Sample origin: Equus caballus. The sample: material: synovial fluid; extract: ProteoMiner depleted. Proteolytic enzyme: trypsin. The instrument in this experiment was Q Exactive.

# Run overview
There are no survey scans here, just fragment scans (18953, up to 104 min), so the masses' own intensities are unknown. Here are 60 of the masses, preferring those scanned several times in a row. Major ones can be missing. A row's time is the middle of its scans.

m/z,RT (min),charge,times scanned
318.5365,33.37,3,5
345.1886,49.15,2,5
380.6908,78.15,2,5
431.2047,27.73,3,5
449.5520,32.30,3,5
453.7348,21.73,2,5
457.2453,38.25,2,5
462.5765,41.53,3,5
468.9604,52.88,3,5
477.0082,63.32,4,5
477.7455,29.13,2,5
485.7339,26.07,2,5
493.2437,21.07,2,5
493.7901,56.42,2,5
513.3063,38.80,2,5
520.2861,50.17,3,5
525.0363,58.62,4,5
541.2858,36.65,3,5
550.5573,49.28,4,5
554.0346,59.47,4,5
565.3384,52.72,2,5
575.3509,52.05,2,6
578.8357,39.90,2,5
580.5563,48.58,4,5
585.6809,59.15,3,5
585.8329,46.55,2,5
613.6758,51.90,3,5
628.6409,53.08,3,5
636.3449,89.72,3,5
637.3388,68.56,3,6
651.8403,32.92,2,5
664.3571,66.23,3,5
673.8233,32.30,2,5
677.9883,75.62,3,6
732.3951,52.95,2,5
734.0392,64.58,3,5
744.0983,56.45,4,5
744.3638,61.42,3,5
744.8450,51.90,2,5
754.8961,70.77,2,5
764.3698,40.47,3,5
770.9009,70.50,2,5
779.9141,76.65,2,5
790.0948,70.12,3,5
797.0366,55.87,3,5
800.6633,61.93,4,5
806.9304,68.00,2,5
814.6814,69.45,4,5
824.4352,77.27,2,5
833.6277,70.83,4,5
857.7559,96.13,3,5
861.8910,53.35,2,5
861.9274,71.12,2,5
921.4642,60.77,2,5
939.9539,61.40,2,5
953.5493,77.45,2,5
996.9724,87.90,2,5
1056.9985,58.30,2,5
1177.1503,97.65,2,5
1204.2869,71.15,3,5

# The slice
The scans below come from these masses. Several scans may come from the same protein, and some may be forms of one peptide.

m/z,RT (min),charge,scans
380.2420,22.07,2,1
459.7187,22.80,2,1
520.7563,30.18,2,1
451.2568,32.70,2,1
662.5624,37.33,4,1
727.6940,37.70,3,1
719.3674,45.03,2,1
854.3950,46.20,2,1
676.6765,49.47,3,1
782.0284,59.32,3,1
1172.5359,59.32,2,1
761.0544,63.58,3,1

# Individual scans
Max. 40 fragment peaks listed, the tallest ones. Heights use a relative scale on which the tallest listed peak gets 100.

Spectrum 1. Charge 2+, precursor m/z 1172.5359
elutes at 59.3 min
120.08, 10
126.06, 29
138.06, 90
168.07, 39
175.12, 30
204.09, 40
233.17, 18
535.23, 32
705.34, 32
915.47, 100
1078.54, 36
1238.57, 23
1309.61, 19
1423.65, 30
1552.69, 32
Suggested sequence: IFSGC[+57.0215]NIENAC[+57.0215]YPLGIC[+57.0215]AER
Est. probability: 90%
Source protein: Cytidine deaminase (A0A9L0TJZ7)
Peak annotations: 175.12 is y1, 535.23 is y4, 705.34 is y6, 915.47 is y8, 1078.54 is y9, 1238.57 is y10, 1309.61 is y11, 1423.65 is y12, 1552.69 is y13, 233.17 is a2, 120.08 is immonium F

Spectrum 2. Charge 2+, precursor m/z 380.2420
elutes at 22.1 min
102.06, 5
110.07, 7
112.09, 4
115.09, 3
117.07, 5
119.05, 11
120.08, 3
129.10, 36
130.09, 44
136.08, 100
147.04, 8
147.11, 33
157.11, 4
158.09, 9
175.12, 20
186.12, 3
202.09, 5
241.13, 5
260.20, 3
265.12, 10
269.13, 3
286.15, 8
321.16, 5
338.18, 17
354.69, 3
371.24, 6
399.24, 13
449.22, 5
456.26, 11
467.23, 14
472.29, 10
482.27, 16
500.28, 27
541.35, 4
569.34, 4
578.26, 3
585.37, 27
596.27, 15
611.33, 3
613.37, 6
Suggested sequence: GKNVTLK
Est. probability: 55%
Peak annotations: 147.11 is y1, 260.20 is y2, 186.12 is b2, 399.24 is b4, 500.28 is b5, 613.37 is b6, 129.10 is y1-H2O, 130.09 is y1-NH3, 482.27 is b5-H2O, 371.24 is a4, 472.29 is a5, 585.37 is a6

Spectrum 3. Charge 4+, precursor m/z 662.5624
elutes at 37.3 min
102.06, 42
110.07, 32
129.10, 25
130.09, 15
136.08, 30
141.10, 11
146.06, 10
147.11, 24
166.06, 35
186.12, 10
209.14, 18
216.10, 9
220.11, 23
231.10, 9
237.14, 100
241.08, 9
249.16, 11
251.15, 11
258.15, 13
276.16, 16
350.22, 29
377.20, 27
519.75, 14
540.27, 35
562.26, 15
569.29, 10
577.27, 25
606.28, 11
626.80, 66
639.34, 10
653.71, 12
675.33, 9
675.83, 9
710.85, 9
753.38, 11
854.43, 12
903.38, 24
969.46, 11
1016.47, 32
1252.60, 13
Suggested sequence: VHLSDSERNVDPAEEDTNVYTEK
Est. probability: 99%
Source protein: Syndecan (SDC2, A0A9L0SMB2)
Peak annotations: 147.11 is y1, 276.16 is y2, 377.20 is y3, 540.27 is y4, 639.34 is y5, 753.38 is y6, 854.43 is y7, 969.46 is y8, 237.14 is b2, 350.22 is b3, 519.75 is b9²⁺, 569.29 is b10²⁺, 1252.60 is b11, 626.80 is b11²⁺, 675.33 is b12²⁺, 710.85 is b13²⁺, 129.10 is y1-H2O, 130.09 is y1-NH3, 258.15 is y2-H2O, 209.14 is a2, 216.10 is internal-TN, 231.10 is internal-TE, 251.15 is internal-HL, 102.06 is immonium E, 110.07 is immonium H, 136.08 is immonium Y, 675.83 is b12²⁺ isotope

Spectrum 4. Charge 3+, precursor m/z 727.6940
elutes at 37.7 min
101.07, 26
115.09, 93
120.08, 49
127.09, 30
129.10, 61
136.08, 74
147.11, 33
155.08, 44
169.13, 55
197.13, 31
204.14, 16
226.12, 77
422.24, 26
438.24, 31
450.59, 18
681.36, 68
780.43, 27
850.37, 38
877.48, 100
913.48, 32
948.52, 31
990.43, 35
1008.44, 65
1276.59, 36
Suggested sequence: ESSRFQDTGPQAPVGSVYQK
Est. probability: 90%
Source protein: Drebrin-like protein (DBNL, A0A5F5PJ10)
Peak annotations: 147.11 is y1, 438.24 is y3, 681.36 is y6, 780.43 is y7, 877.48 is y8, 948.52 is y9, 850.37 is b7, 1008.44 is b9, 129.10 is y1-H2O, 990.43 is b9-H2O, 127.09 is internal-GP-CO, 155.08 is internal-GP, 169.13 is internal-PV-CO, 197.13 is internal-PV, 226.12 is internal-PQ, 101.07 is immonium Q, 120.08 is immonium F, 136.08 is immonium Y

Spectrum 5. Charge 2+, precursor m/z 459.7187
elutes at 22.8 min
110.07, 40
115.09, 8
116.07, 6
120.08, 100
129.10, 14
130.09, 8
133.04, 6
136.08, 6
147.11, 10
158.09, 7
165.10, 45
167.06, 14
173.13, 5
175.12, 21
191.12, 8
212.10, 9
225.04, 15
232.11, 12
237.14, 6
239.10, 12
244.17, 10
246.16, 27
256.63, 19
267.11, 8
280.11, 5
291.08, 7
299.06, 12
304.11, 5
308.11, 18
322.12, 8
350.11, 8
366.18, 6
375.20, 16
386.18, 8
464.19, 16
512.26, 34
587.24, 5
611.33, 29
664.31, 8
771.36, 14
Suggested sequence: FC[+57.0215]VHEAR
Est. probability: 99%
Source protein: Vitamin K-dependent protein C (PROC, A0A3Q2HDL4)
Peak annotations: 175.12 is y1, 246.16 is y2, 375.20 is y3, 512.26 is y4, 256.63 is y4²⁺, 611.33 is y5, 771.36 is y6, 386.18 is y6²⁺, 308.11 is b2, 158.09 is y1-NH3, 280.11 is a2, 237.14 is internal-VH, 267.11 is internal-HE, 366.18 is internal-VHE, 110.07 is immonium H, 120.08 is immonium F, 133.04 is immonium C(cam)

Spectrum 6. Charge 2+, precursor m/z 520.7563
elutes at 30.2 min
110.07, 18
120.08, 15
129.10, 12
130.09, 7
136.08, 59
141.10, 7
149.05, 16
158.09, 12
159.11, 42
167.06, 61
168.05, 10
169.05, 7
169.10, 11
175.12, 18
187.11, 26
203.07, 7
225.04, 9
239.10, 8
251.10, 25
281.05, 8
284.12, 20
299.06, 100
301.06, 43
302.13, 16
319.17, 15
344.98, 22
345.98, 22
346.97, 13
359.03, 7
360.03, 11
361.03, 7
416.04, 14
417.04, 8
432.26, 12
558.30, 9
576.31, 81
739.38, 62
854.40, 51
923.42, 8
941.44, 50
Suggested sequence: VSDYGSLSGR
Est. probability: 99%
Source protein: Cathepsin Z (CTSZ, A0A9L0SA27)
Peak annotations: 175.12 is y1, 319.17 is y3, 432.26 is y4, 576.31 is y6, 739.38 is y7, 854.40 is y8, 941.44 is y9, 187.11 is b2, 302.13 is b3, 158.09 is y1-NH3, 558.30 is y6-H2O, 923.42 is y9-H2O, 169.10 is b2-H2O, 284.12 is b3-H2O, 159.11 is a2, 203.07 is internal-SD, 136.08 is immonium Y

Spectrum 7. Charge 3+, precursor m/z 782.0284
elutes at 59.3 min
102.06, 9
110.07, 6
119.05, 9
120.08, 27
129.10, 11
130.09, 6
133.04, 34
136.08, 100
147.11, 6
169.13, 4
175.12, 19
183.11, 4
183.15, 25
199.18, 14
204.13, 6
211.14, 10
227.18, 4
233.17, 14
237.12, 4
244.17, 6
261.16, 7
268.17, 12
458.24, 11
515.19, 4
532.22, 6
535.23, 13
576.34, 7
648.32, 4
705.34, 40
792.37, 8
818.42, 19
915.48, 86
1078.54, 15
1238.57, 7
Same neutral mass as scan 1, at another charge and at about the same time. Recurring here: scan 1's y1, y4, y6, y8, y9 and y10.
Suggested sequence: IFSGC[+57.0215]NIENAC[+57.0215]YPLGIC[+57.0215]AER
Est. probability: 99%
Source protein: Cytidine deaminase (A0A9L0TJZ7)
Peak annotations: 175.12 is y1, 535.23 is y4, 648.32 is y5, 705.34 is y6, 818.42 is y7, 915.48 is y8, 458.24 is y8²⁺, 1078.54 is y9, 1238.57 is y10, 261.16 is b2, 792.37 is b7, 233.17 is a2, 183.15 is internal-PL-CO, 211.14 is internal-PL, 268.17 is internal-PLG, 102.06 is immonium E, 120.08 is immonium F, 133.04 is immonium C(cam), 136.08 is immonium Y

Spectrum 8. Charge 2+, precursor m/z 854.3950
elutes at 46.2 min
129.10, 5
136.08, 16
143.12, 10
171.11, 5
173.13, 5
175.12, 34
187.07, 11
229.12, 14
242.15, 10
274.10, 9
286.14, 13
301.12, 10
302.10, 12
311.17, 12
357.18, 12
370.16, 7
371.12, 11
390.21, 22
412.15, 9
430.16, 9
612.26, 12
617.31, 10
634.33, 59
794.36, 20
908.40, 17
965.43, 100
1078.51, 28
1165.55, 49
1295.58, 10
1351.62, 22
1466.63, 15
Suggested sequence: AGIDGESIGNC[+57.0215]PFSQR
Est. probability: 99%
Source protein: Chloride intracellular channel protein (CLIC5, A0A3Q2I8W6)
Peak annotations: 175.12 is y1, 390.21 is y3, 634.33 is y5, 794.36 is y6, 908.40 is y7, 965.43 is y8, 1078.51 is y9, 1165.55 is y10, 1351.62 is y12, 1466.63 is y13, 242.15 is b3, 357.18 is b4, 617.31 is y5-NH3, 612.26 is b7-H2O, 143.12 is internal-GI-CO, 171.11 is internal-GI, 187.07 is internal-GE, 229.12 is internal-ID, 274.10 is internal-GES, 286.14 is internal-GID, 302.10 is internal-DGE

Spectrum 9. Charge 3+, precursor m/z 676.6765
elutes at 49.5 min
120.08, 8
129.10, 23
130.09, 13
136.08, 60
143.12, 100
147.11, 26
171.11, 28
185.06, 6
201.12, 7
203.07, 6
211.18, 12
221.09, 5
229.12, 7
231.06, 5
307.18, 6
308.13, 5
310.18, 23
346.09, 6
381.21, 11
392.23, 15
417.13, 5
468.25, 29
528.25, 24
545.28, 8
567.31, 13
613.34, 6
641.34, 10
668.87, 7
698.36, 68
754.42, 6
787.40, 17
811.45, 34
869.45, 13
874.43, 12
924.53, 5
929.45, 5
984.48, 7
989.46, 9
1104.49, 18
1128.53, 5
Suggested sequence: GIAGRQDILDDSGYVSAYK
Est. probability: 99%
Source protein: Tubulin polymerization-promoting protein family member 3 (TPPP3, A0A9L0T629)
Peak annotations: 147.11 is y1, 310.18 is y2, 381.21 is y3, 468.25 is y4, 567.31 is y5, 787.40 is y7, 874.43 is y8, 989.46 is y9, 1104.49 is y10, 929.45 is y17²⁺, 171.11 is b2, 698.36 is b7, 811.45 is b8, 924.53 is b9, 129.10 is y1-H2O, 130.09 is y1-NH3, 143.12 is a2, 185.06 is internal-DS-H2O, 201.12 is internal-DI-CO, 203.07 is internal-DS, 221.09 is internal-GY, 229.12 is internal-DI, 231.06 is internal-DD, 308.13 is internal-SGY, 136.08 is immonium Y

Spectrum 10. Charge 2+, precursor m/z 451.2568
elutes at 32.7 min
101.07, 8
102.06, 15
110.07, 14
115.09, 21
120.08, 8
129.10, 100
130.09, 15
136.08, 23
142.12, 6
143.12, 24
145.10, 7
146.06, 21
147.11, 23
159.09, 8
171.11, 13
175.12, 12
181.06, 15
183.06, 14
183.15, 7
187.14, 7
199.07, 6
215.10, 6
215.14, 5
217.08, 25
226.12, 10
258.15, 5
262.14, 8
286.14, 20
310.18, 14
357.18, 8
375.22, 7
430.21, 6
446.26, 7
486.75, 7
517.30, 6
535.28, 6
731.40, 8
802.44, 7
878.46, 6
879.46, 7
Suggested sequence: VADVAALDK
Est. probability: 99%
Source protein: Alpha-1,4 glucan phosphorylase (PYGL, A0A9L0TSV9)
Peak annotations: 147.11 is y1, 262.14 is y2, 375.22 is y3, 446.26 is y4, 517.30 is y5, 731.40 is y7, 802.44 is y8, 171.11 is b2, 286.14 is b3, 129.10 is y1-H2O, 130.09 is y1-NH3, 143.12 is a2, 258.15 is a3, 357.18 is internal-ADVA

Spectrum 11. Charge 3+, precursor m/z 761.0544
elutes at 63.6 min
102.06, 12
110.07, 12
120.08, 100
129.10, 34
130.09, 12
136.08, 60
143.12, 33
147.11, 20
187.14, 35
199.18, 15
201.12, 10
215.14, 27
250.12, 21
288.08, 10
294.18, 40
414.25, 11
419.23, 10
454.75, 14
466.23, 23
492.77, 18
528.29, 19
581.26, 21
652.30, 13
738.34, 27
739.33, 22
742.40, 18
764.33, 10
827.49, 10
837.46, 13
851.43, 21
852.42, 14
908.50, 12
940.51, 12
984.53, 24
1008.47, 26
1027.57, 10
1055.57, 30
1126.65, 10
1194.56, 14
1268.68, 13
Suggested sequence: ADVLTELIEDNLDQFRDFK
Est. probability: 55%
Source protein: Chaperonin containing TCP1 subunit 6A (CCT6A, F7CG77), if the peptide is right
Peak annotations: 147.11 is y1, 294.18 is y2, 742.40 is b7, 984.53 is b9, 129.10 is y1-H2O, 130.09 is y1-NH3, 837.46 is b8-H2O, 102.06 is immonium E, 120.08 is immonium F

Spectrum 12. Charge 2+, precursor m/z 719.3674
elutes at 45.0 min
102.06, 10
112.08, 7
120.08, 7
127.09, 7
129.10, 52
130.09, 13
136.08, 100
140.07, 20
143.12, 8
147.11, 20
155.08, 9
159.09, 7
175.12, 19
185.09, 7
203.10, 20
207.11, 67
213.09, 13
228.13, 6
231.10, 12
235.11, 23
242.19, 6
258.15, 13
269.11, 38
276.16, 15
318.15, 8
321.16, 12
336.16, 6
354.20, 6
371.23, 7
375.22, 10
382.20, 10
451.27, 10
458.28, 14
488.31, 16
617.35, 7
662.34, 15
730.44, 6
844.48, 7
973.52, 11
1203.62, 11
Suggested sequence: AYTEENLELVEK
Est. probability: 90%
Source protein: C-1-tetrahydrofolate synthase, cytoplasmic (MTHFD1, A0A9L0SVF2)
Peak annotations: 147.11 is y1, 276.16 is y2, 375.22 is y3, 488.31 is y4, 617.35 is y5, 730.44 is y6, 844.48 is y7, 973.52 is y8, 1203.62 is y10, 235.11 is b2, 336.16 is b3, 129.10 is y1-H2O, 130.09 is y1-NH3, 258.15 is y2-H2O, 318.15 is b3-H2O, 207.11 is a2, 203.10 is internal-TE-CO, 213.09 is internal-TE-H2O, 228.13 is internal-NL, 231.10 is internal-TE, 102.06 is immonium E, 136.08 is immonium Y

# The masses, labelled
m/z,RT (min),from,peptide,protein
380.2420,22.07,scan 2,GKNVTLK (uncertain),-
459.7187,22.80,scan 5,FC[+57.0215]VHEAR,PROC
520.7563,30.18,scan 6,VSDYGSLSGR,CTSZ
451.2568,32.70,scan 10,VADVAALDK,PYGL
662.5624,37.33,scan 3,VHLSDSERNVDPAEEDTNVYTEK,SDC2
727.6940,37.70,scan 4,ESSRFQDTGPQAPVGSVYQK,DBNL
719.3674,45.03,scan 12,AYTEENLELVEK,MTHFD1
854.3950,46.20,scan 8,AGIDGESIGNC[+57.0215]PFSQR,CLIC5
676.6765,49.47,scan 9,GIAGRQDILDDSGYVSAYK,TPPP3
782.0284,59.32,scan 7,IFSGC[+57.0215]NIENAC[+57.0215]YPLGIC[+57.0215]AER,Cytidine deaminase (A0A9L0TJZ7)
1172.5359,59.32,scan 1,IFSGC[+57.0215]NIENAC[+57.0215]YPLGIC[+57.0215]AER,Cytidine deaminase (A0A9L0TJZ7)
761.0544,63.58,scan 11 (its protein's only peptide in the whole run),ADVLTELIEDNLDQFRDFK (uncertain),"CCT6A, if the peptide is right (rests on one peptide)"